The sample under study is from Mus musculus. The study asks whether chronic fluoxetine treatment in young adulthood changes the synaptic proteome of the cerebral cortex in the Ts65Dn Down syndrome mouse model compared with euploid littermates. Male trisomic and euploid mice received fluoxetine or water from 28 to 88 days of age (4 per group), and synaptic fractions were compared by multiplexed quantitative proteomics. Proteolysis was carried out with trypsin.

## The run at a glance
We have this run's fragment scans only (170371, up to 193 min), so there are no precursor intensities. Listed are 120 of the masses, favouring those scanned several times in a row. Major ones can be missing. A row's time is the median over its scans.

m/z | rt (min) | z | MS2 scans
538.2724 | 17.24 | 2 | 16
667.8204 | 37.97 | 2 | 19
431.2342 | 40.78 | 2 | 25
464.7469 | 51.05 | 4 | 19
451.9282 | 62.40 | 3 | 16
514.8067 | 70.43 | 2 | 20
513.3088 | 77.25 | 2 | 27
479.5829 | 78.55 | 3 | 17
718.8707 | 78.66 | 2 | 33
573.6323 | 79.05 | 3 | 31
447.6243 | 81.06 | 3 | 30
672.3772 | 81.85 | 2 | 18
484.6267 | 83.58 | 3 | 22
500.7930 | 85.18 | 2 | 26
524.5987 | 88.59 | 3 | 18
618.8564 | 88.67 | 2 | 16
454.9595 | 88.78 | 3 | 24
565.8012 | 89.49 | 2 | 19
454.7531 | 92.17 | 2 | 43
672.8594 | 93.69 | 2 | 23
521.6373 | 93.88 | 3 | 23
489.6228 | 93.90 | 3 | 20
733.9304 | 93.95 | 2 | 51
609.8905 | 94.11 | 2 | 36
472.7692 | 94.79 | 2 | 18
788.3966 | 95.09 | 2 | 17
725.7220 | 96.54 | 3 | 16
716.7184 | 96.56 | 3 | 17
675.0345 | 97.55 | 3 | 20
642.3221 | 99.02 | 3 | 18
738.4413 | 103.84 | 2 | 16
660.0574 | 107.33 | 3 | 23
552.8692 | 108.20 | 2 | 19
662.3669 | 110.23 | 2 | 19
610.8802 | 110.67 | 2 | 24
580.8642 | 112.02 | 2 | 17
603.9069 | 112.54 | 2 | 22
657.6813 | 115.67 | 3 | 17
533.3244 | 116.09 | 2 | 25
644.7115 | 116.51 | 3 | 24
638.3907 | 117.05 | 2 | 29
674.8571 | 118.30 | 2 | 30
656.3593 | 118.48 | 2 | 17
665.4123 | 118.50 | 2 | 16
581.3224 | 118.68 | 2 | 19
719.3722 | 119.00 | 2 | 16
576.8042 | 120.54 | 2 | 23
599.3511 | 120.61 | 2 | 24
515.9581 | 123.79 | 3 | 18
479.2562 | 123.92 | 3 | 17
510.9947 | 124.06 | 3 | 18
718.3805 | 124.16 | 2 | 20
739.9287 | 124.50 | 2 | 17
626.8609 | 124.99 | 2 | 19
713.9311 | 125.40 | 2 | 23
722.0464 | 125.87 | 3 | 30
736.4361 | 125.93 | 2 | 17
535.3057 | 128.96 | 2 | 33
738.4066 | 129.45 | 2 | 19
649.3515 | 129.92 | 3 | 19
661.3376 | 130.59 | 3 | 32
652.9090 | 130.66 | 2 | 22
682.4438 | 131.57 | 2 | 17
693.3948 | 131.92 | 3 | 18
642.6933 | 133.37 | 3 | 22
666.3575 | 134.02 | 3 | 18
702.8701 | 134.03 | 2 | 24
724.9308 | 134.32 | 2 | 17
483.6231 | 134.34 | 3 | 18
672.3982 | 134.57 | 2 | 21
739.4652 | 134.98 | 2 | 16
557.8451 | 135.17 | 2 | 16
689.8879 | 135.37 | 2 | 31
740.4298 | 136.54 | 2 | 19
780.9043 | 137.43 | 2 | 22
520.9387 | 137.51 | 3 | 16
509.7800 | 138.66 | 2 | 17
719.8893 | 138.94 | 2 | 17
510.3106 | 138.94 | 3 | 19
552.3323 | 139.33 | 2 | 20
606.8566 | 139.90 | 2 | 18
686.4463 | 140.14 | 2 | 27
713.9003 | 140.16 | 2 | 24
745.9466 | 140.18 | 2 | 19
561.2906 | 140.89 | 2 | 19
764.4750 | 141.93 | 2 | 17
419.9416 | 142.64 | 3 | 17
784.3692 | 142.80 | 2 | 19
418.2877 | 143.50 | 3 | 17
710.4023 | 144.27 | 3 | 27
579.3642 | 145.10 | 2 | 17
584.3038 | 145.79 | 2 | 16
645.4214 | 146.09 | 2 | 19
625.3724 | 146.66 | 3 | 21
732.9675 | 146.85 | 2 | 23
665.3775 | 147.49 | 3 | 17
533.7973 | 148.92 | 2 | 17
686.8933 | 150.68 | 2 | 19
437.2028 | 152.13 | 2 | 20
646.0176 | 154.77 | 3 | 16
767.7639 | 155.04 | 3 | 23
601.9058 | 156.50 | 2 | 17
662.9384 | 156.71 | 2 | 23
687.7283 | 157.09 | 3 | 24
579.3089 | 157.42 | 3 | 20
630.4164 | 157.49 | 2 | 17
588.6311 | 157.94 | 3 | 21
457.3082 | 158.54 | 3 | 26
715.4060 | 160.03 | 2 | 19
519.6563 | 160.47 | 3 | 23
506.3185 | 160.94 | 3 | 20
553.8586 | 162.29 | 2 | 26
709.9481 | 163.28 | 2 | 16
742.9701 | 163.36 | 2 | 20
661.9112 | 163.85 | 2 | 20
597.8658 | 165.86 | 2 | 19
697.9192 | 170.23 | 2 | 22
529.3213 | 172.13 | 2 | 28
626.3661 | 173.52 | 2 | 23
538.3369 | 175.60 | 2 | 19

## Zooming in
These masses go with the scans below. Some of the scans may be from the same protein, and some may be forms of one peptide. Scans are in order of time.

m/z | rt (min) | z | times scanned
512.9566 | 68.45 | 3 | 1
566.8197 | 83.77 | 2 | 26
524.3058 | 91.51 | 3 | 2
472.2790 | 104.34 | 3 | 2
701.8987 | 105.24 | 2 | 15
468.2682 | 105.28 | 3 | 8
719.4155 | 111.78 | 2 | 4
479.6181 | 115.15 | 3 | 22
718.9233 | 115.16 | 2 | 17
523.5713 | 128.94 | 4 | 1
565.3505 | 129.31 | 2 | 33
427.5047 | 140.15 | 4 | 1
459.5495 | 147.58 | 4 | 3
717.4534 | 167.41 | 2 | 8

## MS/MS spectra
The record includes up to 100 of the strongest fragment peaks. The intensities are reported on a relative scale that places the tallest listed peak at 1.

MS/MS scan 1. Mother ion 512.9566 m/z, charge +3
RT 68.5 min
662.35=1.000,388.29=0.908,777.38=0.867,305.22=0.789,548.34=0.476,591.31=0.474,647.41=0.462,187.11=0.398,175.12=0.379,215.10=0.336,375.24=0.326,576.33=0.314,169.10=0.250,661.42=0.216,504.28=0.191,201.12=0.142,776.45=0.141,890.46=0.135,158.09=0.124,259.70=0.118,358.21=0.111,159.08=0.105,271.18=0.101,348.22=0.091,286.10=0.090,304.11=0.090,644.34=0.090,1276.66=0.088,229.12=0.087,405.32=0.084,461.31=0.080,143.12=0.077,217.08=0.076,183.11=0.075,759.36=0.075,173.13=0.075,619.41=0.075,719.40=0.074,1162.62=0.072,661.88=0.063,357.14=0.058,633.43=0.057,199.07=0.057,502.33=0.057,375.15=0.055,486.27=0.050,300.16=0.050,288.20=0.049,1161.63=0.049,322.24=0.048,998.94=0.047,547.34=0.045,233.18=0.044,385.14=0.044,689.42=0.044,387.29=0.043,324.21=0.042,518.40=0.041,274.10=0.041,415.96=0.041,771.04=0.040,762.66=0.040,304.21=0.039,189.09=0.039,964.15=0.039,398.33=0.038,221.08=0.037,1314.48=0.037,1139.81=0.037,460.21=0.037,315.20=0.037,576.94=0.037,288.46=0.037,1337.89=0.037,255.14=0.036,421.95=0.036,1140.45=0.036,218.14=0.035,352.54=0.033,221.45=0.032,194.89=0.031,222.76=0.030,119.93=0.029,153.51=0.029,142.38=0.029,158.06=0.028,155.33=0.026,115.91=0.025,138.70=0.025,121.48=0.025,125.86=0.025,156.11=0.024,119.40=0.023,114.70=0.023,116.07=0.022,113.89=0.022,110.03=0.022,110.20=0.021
Fragment assignments: 662.35 = y6+, 777.38 = y7+, 305.22 = whole tag, 548.34 = int DK[TMTpro], 591.31 = y5+, 647.41 = b3+, 187.11 = a2+, 175.12 = y1+, 215.10 = b2+, 375.24 = y3+, 661.42 = int DK[TMTpro]L, 504.28 = y4+, 201.12 = int SL, 776.45 = int DK[TMTpro]LD, 890.46 = y8+, 158.09 = y1-NH3+, 358.21 = y3-NH3+, 159.08 = int AS, 271.18 = y2-NH3+, 286.10 = int SES-H2O, 304.11 = int SES, 644.34 = y6-H2O+, 229.12 = int LD, 217.08 = int SE, 183.11 = int SL-H2O, 759.36 = y7-H2O+, 173.13 = int SL-CO, 619.41 = a3+, 719.40 = y10++, 661.88 = y9++, 199.07 = int SE-H2O, 375.15 = int ASES, 486.27 = y4-H2O+, 300.16 = int LDA, 288.20 = y2+, 324.21 = b3++, 274.10 = int DAS, 189.09 = int SE-CO, 315.20 = b3-H2O++
Leading candidate: VDK[TMTpro]LDASESLR
Assignment confidence: 0.99
Other candidates: none found
From: Clathrin heavy chain 1 (Cltc, Q68FD5)

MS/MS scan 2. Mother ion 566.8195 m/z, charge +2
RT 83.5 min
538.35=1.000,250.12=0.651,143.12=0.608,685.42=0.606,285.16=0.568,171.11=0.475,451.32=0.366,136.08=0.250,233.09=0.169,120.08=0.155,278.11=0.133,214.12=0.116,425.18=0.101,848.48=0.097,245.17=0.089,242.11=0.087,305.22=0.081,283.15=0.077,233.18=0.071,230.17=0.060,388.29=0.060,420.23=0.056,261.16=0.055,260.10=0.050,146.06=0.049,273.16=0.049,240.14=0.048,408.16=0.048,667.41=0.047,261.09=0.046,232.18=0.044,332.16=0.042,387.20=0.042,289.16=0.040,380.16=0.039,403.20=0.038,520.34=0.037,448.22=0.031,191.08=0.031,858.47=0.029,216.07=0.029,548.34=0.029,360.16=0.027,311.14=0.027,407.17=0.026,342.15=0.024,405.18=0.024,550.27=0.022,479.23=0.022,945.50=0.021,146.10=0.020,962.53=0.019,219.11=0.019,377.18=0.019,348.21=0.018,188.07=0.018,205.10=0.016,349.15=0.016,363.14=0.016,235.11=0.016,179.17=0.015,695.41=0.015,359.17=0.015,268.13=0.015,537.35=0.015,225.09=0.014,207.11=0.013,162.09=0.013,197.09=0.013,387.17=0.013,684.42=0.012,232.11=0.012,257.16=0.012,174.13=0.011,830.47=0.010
Fragment assignments: 538.35 = y2+, 250.12 = int NY-CO, 143.12 = a2+, 685.42 = y3+, 285.16 = b3+, 171.11 = b2+, 451.32 = y1+, 136.08 = immonium Y, 120.08 = immonium F, 278.11 = int NY, 214.12 = int VN, 425.18 = int NYF, 848.48 = y4+, 305.22 = whole tag, 283.15 = int YF-CO, 420.23 = a4+, 667.41 = y3-H2O+, 520.34 = y2-H2O+, 448.22 = b4+, 311.14 = int YF, 945.50 = y5-NH3+, 962.53 = y5+, 377.18 = int VNY, 235.11 = int FS, 268.13 = b3-NH3+, 207.11 = int FS-CO, 257.16 = a3+, 830.47 = y4-H2O+
Leading candidate: AVNYFSK[TMTpro]
Assignment confidence: 0.98
Other candidates: none found
From: Clathrin heavy chain 1 (Cltc, Q68FD5)

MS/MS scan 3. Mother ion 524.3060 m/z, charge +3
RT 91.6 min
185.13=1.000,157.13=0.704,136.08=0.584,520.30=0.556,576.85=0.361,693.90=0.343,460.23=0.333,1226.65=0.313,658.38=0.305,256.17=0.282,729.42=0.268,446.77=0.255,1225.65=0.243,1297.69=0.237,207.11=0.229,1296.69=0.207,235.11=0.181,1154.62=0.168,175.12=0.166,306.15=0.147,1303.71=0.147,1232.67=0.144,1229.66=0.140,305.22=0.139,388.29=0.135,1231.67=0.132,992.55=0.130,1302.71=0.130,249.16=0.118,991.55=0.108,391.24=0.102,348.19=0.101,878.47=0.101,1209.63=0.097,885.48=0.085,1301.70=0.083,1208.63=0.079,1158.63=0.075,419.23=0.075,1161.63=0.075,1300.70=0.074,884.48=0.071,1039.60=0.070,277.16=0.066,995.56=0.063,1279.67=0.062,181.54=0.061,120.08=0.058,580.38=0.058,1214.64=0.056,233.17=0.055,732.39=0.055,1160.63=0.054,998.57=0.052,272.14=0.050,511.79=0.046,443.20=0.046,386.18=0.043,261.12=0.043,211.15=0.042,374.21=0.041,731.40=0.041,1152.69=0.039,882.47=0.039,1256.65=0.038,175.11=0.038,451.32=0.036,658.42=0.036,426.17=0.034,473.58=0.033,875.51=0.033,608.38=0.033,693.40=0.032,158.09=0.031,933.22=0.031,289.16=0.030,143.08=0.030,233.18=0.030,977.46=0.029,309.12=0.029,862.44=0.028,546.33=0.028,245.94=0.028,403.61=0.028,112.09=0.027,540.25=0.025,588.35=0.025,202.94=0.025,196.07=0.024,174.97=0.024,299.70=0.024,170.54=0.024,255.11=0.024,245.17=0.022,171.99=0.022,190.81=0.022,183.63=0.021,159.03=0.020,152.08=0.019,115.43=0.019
Fragment assignments: 185.13 = b2+, 157.13 = a2+, 136.08 = immonium Y, 520.30 = y6++, 576.85 = y7++, 693.90 = y9++, 460.23 = y4+, 658.38 = y8++, 256.17 = b3+, 729.42 = y10++, 446.77 = y5++, 207.11 = int AY-CO, 235.11 = int AY, 175.12 = y1+, 306.15 = int AAY, 305.22 = whole tag, 249.16 = int YL-CO, 391.24 = a4+, 348.19 = int AYL, 419.23 = b4+, 1039.60 = y6+, 277.16 = int YL, 120.08 = immonium F, 580.38 = int FK[TMTpro], 272.14 = y2-NH3+, 511.79 = y6-NH3++, 443.20 = y4-NH3+, 386.18 = y3-NH3+, 1152.69 = y7+, 875.51 = y5-NH3+, 158.09 = y1-NH3+, 289.16 = y2+, 143.08 = int AA, 112.09 = immonium R-NH3
Leading candidate: IAAYLFK[TMTpro]GNNR
Assignment confidence: 0.99
Other candidates: none found
From: Clathrin heavy chain 1 (Cltc, Q68FD5)

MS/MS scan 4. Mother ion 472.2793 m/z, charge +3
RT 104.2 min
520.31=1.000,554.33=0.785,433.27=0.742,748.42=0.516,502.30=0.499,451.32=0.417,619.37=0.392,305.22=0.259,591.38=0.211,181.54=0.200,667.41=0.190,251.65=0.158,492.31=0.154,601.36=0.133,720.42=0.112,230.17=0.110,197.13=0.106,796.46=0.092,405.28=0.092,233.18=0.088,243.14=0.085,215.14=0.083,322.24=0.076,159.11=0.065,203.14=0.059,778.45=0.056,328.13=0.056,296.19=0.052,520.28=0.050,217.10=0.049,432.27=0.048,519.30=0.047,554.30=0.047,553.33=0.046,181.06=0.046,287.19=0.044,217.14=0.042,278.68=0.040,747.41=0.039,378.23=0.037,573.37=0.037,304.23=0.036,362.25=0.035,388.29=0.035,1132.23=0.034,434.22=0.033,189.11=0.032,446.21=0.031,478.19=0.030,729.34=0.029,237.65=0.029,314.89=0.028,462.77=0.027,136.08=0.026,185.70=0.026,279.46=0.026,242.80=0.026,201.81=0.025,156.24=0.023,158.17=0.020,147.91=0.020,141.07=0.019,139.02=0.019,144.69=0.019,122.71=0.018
Fragment assignments: 520.31 = b2+, 554.33 = y2+, 433.27 = b1+, 748.42 = b4+, 502.30 = b2-H2O+, 451.32 = y1+, 619.37 = b3+, 305.22 = whole tag, 591.38 = a3+, 667.41 = y3+, 492.31 = a2+, 601.36 = b3-H2O+, 720.42 = a4+, 796.46 = y4+, 405.28 = a1+, 778.45 = y4-H2O+, 217.10 = int LC, 189.11 = int LC-CO
Leading candidate: [TMTpro]-QSVELCK[TMTpro]
Assignment confidence: 0.99
Other candidates: none found
From: Clathrin heavy chain 1 (Cltc, Q68FD5)

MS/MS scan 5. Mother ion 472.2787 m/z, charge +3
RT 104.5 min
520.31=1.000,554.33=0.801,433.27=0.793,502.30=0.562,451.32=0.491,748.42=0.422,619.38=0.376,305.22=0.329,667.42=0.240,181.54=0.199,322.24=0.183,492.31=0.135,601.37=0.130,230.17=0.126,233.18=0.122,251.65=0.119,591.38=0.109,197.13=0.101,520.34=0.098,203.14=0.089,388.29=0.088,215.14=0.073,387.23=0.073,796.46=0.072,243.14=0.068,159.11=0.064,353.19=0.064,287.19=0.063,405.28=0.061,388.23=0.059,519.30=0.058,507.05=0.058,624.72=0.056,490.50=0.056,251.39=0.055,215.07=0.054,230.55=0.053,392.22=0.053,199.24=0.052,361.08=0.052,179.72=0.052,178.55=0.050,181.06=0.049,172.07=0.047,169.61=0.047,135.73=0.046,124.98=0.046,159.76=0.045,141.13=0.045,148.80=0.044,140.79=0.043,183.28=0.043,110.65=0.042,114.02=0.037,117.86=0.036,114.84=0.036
The same precursor as scan 4 and at about the same time. Shared peaks include scan 4's b1+, b2+, b3+, b4+, y1+, y2+, y3+ and y4+.
Fragment assignments: 520.31 = b2+, 554.33 = y2+, 433.27 = b1+, 502.30 = b2-H2O+, 451.32 = y1+, 748.42 = b4+, 619.38 = b3+, 305.22 = whole tag, 667.42 = y3+, 492.31 = a2+, 601.37 = b3-H2O+, 591.38 = a3+, 796.46 = y4+, 405.28 = a1+
Leading candidate: [TMTpro]-QSVELCK[TMTpro]
Assignment confidence: 0.99
Other candidates: none found
From: Clathrin heavy chain 1 (Cltc, Q68FD5)

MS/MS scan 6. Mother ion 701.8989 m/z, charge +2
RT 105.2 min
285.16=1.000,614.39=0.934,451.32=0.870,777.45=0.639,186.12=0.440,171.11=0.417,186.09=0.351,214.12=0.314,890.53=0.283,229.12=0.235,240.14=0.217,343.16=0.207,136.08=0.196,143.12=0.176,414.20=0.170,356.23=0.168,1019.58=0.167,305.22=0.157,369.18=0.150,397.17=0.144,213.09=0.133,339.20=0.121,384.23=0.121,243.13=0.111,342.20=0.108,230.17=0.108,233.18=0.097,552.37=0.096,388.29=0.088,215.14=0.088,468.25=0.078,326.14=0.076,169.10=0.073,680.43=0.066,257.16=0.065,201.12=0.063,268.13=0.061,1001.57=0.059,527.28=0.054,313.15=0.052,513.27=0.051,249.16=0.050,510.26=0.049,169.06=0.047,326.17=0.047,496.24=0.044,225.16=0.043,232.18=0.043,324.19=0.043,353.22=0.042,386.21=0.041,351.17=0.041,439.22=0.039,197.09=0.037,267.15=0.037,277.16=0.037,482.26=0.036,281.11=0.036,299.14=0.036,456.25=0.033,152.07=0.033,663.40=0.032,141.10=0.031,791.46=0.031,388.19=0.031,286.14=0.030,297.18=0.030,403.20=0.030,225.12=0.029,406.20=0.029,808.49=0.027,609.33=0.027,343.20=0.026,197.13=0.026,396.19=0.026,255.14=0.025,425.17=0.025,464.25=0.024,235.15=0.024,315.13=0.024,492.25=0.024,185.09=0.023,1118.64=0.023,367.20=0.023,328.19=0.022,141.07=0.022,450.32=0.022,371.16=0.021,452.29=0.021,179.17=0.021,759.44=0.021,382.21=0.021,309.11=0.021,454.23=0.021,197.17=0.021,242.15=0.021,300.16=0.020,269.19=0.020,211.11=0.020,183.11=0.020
Fragment assignments: 285.16 = b3+, 614.39 = y2+, 451.32 = y1+, 777.45 = y3+, 186.12 = int NV-CO, 171.11 = b2+, 186.09 = int AN, 214.12 = int NV, 890.53 = y4+, 229.12 = int VE, 343.16 = int NVE, 136.08 = immonium Y, 143.12 = a2+, 414.20 = int ANVE, 356.23 = a4+, 1019.58 = y5+, 305.22 = whole tag, 384.23 = b4+, 243.13 = int EL, 342.20 = int VEL, 215.14 = int EL-CO, 257.16 = a3+, 201.12 = int VE-CO, 268.13 = b3-NH3+, 1001.57 = y5-H2O+, 513.27 = b5+, 249.16 = int LY-CO, 496.24 = b5-NH3+, 324.19 = int VEL-H2O, 267.15 = b3-H2O+, 277.16 = int LY, 456.25 = int NVEL, 388.19 = int ELY-H2O, 225.12 = int EL-H2O, 406.20 = int ELY, 609.33 = b6-NH3+, 1118.64 = y6+, 367.20 = b4-NH3+, 759.44 = y3-H2O+, 211.11 = int VE-H2O
Leading candidate: VANVELYYK[TMTpro]
Assignment confidence: 0.99
Other candidates: none found
From: Clathrin heavy chain 1 (Cltc, Q68FD5)

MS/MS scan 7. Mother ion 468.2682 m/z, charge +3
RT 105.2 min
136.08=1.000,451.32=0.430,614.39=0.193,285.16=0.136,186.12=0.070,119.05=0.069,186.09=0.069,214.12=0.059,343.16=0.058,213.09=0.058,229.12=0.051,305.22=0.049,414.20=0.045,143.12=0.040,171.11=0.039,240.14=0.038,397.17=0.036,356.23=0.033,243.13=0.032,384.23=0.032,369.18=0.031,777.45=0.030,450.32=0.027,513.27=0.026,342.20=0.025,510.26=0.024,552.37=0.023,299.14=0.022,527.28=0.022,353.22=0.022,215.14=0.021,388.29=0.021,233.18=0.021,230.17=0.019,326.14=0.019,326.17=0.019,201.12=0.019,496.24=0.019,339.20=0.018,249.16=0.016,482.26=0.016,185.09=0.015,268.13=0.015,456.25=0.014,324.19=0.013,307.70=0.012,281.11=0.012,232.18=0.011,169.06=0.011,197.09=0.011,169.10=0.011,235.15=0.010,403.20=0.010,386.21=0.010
The same neutral mass as scan 6, in a different charge state and at about the same time. Shared peaks include scan 6's b2+, b3+, b4+, b5+, y1+, y2+ and y3+.
Fragment assignments: 136.08 = immonium Y, 451.32 = y1+, 614.39 = y2+, 285.16 = b3+, 186.12 = int NV-CO, 186.09 = int AN, 214.12 = int NV, 343.16 = int NVE, 229.12 = int VE, 305.22 = whole tag, 414.20 = int ANVE, 143.12 = a2+, 171.11 = b2+, 356.23 = a4+, 243.13 = int EL, 384.23 = b4+, 777.45 = y3+, 513.27 = b5+, 342.20 = int VEL, 215.14 = int EL-CO, 201.12 = int VE-CO, 496.24 = b5-NH3+, 268.13 = b3-NH3+, 456.25 = int NVEL, 324.19 = int VEL-H2O, 307.70 = y2++
Leading candidate: VANVELYYK[TMTpro]
Assignment confidence: 0.99
Other candidates: none found
From: Clathrin heavy chain 1 (Cltc, Q68FD5)

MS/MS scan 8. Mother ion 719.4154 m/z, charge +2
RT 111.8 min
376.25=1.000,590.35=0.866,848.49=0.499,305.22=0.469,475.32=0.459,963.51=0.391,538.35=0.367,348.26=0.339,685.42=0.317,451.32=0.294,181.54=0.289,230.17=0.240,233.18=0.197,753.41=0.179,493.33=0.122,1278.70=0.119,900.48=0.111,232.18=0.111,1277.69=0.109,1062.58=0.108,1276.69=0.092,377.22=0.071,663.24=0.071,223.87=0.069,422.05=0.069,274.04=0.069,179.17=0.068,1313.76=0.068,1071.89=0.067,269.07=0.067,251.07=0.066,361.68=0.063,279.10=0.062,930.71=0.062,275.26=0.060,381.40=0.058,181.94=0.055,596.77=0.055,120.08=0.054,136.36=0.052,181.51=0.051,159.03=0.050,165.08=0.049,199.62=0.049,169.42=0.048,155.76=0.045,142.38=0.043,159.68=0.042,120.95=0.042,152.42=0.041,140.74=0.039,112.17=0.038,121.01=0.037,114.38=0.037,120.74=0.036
Compared with scan 2, this peptide measures about 305.19 Da heavier. The peaks in common include that scan's y1+, y2+, y3+ and y4+. Shifted by that mass: that scan's b3+ to 590.35, b4+ to 753.41.
Fragment assignments: 376.25 = b1+, 590.35 = b3+, 848.49 = y4+, 305.22 = whole tag, 475.32 = b2+, 963.51 = y5+, 538.35 = y2+, 348.26 = a1+, 685.42 = y3+, 451.32 = y1+, 753.41 = b4+, 900.48 = b5+, 1062.58 = y6+, 279.10 = int N[Deamidated]Y, 120.08 = immonium F
Leading candidate: [TMTpro]-AVN[Deamidated]YFSK[TMTpro]
Assignment confidence: 0.99
Other candidates: none found
From: Clathrin heavy chain 1 (Cltc, Q68FD5)

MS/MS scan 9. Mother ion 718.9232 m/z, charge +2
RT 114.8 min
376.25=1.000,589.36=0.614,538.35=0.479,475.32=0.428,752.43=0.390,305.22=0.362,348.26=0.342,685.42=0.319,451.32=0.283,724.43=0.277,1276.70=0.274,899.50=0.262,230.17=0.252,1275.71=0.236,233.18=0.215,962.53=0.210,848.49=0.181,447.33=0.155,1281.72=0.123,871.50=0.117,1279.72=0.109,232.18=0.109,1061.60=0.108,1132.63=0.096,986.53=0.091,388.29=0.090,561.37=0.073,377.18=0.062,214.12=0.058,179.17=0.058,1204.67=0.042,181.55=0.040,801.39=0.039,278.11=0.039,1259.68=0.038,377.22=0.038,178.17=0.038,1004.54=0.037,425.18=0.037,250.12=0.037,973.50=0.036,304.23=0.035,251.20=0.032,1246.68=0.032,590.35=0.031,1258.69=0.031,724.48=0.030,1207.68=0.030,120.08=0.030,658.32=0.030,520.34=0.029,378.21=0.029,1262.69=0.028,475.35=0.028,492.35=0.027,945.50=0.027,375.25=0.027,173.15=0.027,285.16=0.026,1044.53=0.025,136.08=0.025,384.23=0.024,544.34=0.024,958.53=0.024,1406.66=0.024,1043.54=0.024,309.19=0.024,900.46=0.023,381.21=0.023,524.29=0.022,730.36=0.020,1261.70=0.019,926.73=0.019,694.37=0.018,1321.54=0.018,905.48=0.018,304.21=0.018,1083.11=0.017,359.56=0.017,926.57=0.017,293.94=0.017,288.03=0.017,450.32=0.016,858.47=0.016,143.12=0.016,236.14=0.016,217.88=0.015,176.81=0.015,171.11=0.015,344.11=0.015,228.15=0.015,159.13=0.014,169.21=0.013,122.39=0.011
Against scan 2, this peptide measures about 304.21 Da heavier. Recurring here: scan 2's y1+, y2+, y3+, y4+ and y5+. Shifted by that mass: scan 2's b2+ to 475.32, b3+ to 589.36, b4+ to 752.43.
Fragment assignments: 376.25 = b1+, 589.36 = b3+, 538.35 = y2+, 475.32 = b2+, 752.43 = b4+, 305.22 = whole tag, 348.26 = a1+, 685.42 = y3+, 451.32 = y1+, 724.43 = a4+, 899.50 = b5+, 962.53 = y5+, 848.49 = y4+, 447.33 = a2+, 871.50 = a5+, 1061.60 = y6+, 986.53 = b6+, 561.37 = a3+, 377.18 = int VNY, 214.12 = int VN, 278.11 = int NY, 425.18 = int NYF, 250.12 = int NY-CO, 120.08 = immonium F, 520.34 = y2-H2O+, 945.50 = y5-NH3+, 136.08 = immonium Y, 958.53 = a6+
Leading candidate: [TMTpro]-AVNYFSK[TMTpro]
Assignment confidence: 0.99
Other candidates: none found
From: Clathrin heavy chain 1 (Cltc, Q68FD5)

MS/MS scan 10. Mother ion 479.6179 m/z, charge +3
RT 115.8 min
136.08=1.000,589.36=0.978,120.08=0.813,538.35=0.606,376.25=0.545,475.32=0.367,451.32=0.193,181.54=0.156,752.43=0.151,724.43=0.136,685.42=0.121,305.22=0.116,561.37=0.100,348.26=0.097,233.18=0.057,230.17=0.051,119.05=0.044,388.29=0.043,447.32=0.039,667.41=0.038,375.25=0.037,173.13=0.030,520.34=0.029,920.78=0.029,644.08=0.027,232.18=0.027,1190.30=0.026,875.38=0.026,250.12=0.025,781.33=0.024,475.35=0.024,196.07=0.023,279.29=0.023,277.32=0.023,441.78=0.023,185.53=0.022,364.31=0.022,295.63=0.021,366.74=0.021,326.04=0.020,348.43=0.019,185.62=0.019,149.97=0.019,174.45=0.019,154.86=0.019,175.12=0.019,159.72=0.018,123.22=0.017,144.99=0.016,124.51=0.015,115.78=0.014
Same neutral mass as scan 9, in a different charge state. Recurring here: that scan's b1+, b2+, b3+, b4+, y1+, y2+ and y3+.
Fragment assignments: 136.08 = immonium Y, 589.36 = b3+, 120.08 = immonium F, 538.35 = y2+, 376.25 = b1+, 475.32 = b2+, 451.32 = y1+, 752.43 = b4+, 724.43 = a4+, 685.42 = y3+, 305.22 = whole tag, 561.37 = a3+, 348.26 = a1+, 447.32 = a2+, 667.41 = y3-H2O+, 520.34 = y2-H2O+
Leading candidate: [TMTpro]-AVNYFSK[TMTpro]
Assignment confidence: 0.99
Other candidates: none found
From: Clathrin heavy chain 1 (Cltc, Q68FD5)

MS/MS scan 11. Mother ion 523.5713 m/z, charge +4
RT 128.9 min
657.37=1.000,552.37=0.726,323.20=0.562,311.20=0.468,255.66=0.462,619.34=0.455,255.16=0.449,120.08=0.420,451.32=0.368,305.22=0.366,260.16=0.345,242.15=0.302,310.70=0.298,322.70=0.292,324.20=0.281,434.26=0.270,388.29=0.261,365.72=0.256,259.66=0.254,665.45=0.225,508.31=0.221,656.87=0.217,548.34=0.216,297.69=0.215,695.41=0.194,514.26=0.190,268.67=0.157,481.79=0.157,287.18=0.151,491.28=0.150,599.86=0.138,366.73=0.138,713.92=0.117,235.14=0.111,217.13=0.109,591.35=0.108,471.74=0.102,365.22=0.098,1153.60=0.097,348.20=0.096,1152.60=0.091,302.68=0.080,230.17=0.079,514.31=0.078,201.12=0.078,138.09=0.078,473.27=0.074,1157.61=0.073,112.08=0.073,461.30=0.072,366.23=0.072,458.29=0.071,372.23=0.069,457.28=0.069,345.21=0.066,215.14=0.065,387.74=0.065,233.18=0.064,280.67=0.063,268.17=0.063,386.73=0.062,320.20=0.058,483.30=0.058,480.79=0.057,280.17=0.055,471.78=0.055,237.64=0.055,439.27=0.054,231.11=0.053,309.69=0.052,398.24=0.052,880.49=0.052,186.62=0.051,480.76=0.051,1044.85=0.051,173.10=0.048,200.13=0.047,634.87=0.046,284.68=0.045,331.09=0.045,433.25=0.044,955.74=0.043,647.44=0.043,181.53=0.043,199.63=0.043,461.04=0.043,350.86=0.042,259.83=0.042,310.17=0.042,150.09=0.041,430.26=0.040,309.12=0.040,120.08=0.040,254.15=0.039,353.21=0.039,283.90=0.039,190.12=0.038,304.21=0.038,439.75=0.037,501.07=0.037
Fragment assignments: 657.37 = b6++, 552.37 = y2+, 619.34 = b3+, 120.08 = immonium F, 451.32 = y1+, 305.22 = whole tag, 434.26 = b1+, 665.45 = y3+, 695.41 = int FK[TMTpro]D, 491.28 = b2+, 599.86 = b5++, 713.92 = b7++, 591.35 = a3+, 473.27 = b2-H2O+, 647.44 = y3-H2O+
Leading candidate: [TMTpro]-EGQFK[TMTpro]DIITK[TMTpro]
Assignment confidence: 0.99
Other candidates: none found
From: Clathrin heavy chain 1 (Cltc, Q68FD5)

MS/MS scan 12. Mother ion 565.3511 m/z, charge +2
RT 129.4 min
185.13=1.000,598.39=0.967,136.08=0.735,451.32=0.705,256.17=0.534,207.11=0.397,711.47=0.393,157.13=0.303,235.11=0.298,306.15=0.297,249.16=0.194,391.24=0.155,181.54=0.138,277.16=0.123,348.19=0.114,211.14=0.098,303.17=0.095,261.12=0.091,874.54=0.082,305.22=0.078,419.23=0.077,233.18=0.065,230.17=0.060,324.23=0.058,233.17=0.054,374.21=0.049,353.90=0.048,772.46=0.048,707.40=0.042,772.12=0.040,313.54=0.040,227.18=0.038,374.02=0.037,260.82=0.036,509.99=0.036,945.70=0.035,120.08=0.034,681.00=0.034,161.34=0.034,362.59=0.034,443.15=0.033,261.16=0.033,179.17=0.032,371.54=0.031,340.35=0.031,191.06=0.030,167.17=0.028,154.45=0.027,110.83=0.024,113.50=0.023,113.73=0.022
Compared with scan 3, this peptide measures about 441.21 Da lighter. Shared peaks include scan 3's b2+, b3+ and b4+. Moved by the same mass: scan 3's y6+ to 598.39 (y2+ here), y7+ to 711.47 (y3+ here).
Fragment assignments: 185.13 = b2+, 598.39 = y2+, 136.08 = immonium Y, 451.32 = y1+, 256.17 = b3+, 207.11 = int AY-CO, 711.47 = y3+, 157.13 = a2+, 235.11 = int AY, 306.15 = int AAY, 249.16 = int YL-CO, 391.24 = a4+, 277.16 = int YL, 348.19 = int AYL, 874.54 = y4+, 305.22 = whole tag, 419.23 = b4+, 233.17 = int LF-CO, 120.08 = immonium F, 261.16 = int LF
Leading candidate: IAAYLFK[TMTpro]
Assignment confidence: 0.95
Other candidates: none found
From: Clathrin heavy chain 1 (Cltc, Q68FD5)

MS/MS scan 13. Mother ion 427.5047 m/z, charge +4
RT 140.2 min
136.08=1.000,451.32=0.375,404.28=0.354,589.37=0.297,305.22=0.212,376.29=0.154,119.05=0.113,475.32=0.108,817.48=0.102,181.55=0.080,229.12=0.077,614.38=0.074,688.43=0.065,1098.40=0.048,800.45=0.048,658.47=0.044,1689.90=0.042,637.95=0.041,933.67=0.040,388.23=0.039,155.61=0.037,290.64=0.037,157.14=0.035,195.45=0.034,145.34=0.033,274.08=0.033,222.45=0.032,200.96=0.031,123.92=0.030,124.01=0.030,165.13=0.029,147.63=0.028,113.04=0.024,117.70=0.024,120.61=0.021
Relative to scan 6, this peptide measures about 304.21 Da heavier. Shared peaks include scan 6's y1+ and y2+. Shifted by that mass: scan 6's b2+ to 475.32, b3+ to 589.37, b4+ to 688.43, b5+ to 817.48.
Fragment assignments: 136.08 = immonium Y, 451.32 = y1+, 404.28 = b1+, 589.37 = b3+, 305.22 = whole tag, 376.29 = a1+, 475.32 = b2+, 817.48 = b5+, 229.12 = int VE, 614.38 = y2+, 688.43 = b4+, 800.45 = b5-NH3+
Leading candidate: [TMTpro]-VANVELYYK[TMTpro]
Assignment confidence: 0.99
Other candidates: none found
From: Clathrin heavy chain 1 (Cltc, Q68FD5)

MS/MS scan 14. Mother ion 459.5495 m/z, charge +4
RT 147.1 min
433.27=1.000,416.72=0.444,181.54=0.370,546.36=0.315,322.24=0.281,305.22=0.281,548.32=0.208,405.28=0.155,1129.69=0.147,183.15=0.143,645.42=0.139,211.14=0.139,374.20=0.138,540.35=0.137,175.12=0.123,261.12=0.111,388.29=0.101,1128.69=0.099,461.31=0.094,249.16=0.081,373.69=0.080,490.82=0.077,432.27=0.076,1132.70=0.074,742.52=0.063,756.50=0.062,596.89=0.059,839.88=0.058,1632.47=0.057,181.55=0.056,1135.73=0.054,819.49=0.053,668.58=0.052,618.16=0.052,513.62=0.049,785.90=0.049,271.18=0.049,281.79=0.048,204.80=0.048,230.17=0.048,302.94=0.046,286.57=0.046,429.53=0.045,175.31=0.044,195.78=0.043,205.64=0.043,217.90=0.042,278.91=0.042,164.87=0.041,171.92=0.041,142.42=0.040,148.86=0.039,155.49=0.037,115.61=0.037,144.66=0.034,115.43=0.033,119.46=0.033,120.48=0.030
Fragment assignments: 433.27 = b1+, 546.36 = b2+, 305.22 = whole tag, 548.32 = y4+, 405.28 = a1+, 645.42 = y8++, 540.35 = y6++, 175.12 = y1+, 490.82 = y5++, 742.52 = int PLVK[TMTpro], 756.50 = b4+, 596.89 = y7++, 271.18 = y2-NH3+
Leading candidate: [TMTpro]-QLPLVK[TMTpro]PYLR
Assignment confidence: 0.99
Other candidates: none found
From: Clathrin heavy chain 1 (Cltc, Q68FD5)

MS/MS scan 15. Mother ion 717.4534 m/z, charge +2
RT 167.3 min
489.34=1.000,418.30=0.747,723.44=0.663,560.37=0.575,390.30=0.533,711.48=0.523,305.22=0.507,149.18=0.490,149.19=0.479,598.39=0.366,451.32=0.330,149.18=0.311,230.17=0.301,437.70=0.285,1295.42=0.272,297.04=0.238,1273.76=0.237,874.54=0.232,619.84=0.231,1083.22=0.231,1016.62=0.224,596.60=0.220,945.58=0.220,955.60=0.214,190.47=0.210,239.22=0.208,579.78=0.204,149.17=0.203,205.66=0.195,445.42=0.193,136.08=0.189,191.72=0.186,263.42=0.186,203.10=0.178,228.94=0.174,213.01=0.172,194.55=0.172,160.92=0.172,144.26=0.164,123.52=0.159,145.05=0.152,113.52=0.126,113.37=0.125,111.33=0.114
Against scan 12, the neutral mass is about 304.20 Da heavier. Recurring here: that scan's y1+, y2+, y3+ and y4+. Moved by the same mass: scan 12's b2+ to 489.34, b3+ to 560.37, b4+ to 723.44.
Fragment assignments: 489.34 = b2+, 418.30 = b1+, 723.44 = b4+, 560.37 = b3+, 390.30 = a1+, 711.48 = y3+, 305.22 = whole tag, 598.39 = y2+, 451.32 = y1+, 874.54 = y4+, 1016.62 = y6+, 945.58 = y5+, 136.08 = immonium Y
Leading candidate: [TMTpro]-IAAYLFK[TMTpro]
Assignment confidence: 0.99
Other candidates: none found
From: Clathrin heavy chain 1 (Cltc, Q68FD5)

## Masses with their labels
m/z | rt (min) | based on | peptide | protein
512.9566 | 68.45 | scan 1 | VDK[TMTpro]LDASESLR | Cltc
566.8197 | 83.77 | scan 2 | AVNYFSK[TMTpro] | Cltc
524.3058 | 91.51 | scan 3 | IAAYLFK[TMTpro]GNNR | Cltc
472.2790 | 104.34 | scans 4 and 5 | [TMTpro]-QSVELCK[TMTpro] | Cltc
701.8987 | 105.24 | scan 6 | VANVELYYK[TMTpro] | Cltc
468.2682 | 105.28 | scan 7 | VANVELYYK[TMTpro] | Cltc
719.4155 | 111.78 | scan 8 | [TMTpro]-AVN[Deamidated]YFSK[TMTpro] | Cltc
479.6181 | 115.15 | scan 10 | [TMTpro]-AVNYFSK[TMTpro] | Cltc
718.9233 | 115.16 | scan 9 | [TMTpro]-AVNYFSK[TMTpro] | Cltc
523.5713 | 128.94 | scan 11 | [TMTpro]-EGQFK[TMTpro]DIITK[TMTpro] | Cltc
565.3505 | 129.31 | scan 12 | IAAYLFK[TMTpro] | Cltc
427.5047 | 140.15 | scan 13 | [TMTpro]-VANVELYYK[TMTpro] | Cltc
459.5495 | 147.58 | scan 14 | [TMTpro]-QLPLVK[TMTpro]PYLR | Cltc
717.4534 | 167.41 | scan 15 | [TMTpro]-IAAYLFK[TMTpro] | Cltc

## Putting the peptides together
- Scans 1, 2, 3, 4, 5, 6, 7, 8, 9, 10, 11, 12, 13, 14 and 15: 8 peptides of Clathrin heavy chain 1 (Cltc, Q68FD5). These scans cover residues 1388-1406, 1435-1441, 1444-1453, 1510-1520, 1523-1529 and 1610-1620 of its 1675 residues.